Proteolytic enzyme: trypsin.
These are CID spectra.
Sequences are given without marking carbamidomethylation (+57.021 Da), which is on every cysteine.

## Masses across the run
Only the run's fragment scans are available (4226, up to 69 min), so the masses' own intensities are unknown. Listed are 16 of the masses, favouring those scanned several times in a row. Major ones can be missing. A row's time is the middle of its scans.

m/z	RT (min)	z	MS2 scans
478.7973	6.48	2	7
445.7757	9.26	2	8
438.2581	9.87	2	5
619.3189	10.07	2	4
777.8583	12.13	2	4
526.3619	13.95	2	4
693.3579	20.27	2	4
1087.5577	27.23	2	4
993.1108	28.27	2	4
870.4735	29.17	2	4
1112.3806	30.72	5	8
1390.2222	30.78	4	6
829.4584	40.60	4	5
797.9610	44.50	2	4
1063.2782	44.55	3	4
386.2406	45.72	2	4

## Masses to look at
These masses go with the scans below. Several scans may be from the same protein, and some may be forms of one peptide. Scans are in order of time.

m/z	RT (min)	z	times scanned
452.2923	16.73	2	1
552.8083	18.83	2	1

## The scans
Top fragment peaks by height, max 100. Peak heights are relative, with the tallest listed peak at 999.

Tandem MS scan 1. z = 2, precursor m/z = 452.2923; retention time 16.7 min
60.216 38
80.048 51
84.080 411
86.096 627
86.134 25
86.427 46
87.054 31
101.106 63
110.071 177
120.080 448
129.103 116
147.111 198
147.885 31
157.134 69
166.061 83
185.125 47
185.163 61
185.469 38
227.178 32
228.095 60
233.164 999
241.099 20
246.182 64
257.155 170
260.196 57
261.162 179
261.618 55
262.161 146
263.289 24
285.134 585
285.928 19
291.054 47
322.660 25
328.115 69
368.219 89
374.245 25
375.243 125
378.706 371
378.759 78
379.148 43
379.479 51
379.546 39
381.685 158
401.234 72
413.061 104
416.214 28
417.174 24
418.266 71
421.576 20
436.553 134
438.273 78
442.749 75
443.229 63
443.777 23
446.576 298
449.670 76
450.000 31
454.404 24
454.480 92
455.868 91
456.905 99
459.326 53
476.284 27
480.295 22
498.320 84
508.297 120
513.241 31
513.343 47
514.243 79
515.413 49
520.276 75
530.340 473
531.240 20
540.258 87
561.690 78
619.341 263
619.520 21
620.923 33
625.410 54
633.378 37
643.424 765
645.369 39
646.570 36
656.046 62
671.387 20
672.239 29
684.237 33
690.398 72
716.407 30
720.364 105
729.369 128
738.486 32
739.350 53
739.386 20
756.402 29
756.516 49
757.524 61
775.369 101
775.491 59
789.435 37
Proposed peptides: none found

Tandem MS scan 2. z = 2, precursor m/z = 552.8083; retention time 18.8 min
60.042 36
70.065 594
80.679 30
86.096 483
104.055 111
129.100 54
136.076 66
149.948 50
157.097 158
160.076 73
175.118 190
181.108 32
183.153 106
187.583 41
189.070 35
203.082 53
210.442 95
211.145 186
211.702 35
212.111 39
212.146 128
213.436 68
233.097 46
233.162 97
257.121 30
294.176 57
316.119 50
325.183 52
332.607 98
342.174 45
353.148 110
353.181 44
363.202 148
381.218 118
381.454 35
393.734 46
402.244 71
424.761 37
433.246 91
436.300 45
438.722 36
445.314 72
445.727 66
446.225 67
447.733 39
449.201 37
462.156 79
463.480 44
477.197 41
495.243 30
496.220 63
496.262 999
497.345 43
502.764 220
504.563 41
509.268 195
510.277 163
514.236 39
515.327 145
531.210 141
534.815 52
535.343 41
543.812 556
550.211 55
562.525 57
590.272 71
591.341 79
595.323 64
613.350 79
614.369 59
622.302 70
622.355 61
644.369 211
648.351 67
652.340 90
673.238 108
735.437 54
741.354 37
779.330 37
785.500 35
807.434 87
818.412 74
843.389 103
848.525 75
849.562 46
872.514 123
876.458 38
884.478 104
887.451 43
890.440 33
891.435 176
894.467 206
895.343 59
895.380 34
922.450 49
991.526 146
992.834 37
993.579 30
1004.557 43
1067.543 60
Proposed peptides:
  IPSYEINIR 99%
Fragment assignments:
y1	175.12
y3	402.24
y4	515.33
y5	644.37
y6	807.43
y7	894.47
y7 2+	447.73
y8	991.53
y8 2+	496.26
b2	211.15
b5	590.27
y7-H2O	876.46
PSYE internal	477.20
imm(P)	70.07
imm(L/I)	86.10
imm(Y)	136.08

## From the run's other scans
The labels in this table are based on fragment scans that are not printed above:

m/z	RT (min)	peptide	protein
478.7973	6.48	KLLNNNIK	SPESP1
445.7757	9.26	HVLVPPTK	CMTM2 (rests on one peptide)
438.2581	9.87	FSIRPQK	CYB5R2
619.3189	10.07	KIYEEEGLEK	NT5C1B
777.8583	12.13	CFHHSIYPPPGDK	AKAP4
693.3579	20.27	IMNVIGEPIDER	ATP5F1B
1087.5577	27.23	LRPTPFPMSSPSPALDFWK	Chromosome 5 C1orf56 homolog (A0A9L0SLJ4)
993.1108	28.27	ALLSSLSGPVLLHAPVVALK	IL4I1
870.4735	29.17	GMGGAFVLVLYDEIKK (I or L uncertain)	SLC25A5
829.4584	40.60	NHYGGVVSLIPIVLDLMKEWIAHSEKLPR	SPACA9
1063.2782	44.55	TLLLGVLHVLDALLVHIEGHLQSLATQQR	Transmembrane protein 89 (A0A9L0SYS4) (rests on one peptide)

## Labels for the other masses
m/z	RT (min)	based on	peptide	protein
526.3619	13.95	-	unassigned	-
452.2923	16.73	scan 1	unassigned	-
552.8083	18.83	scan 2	IPSYEINIR	-
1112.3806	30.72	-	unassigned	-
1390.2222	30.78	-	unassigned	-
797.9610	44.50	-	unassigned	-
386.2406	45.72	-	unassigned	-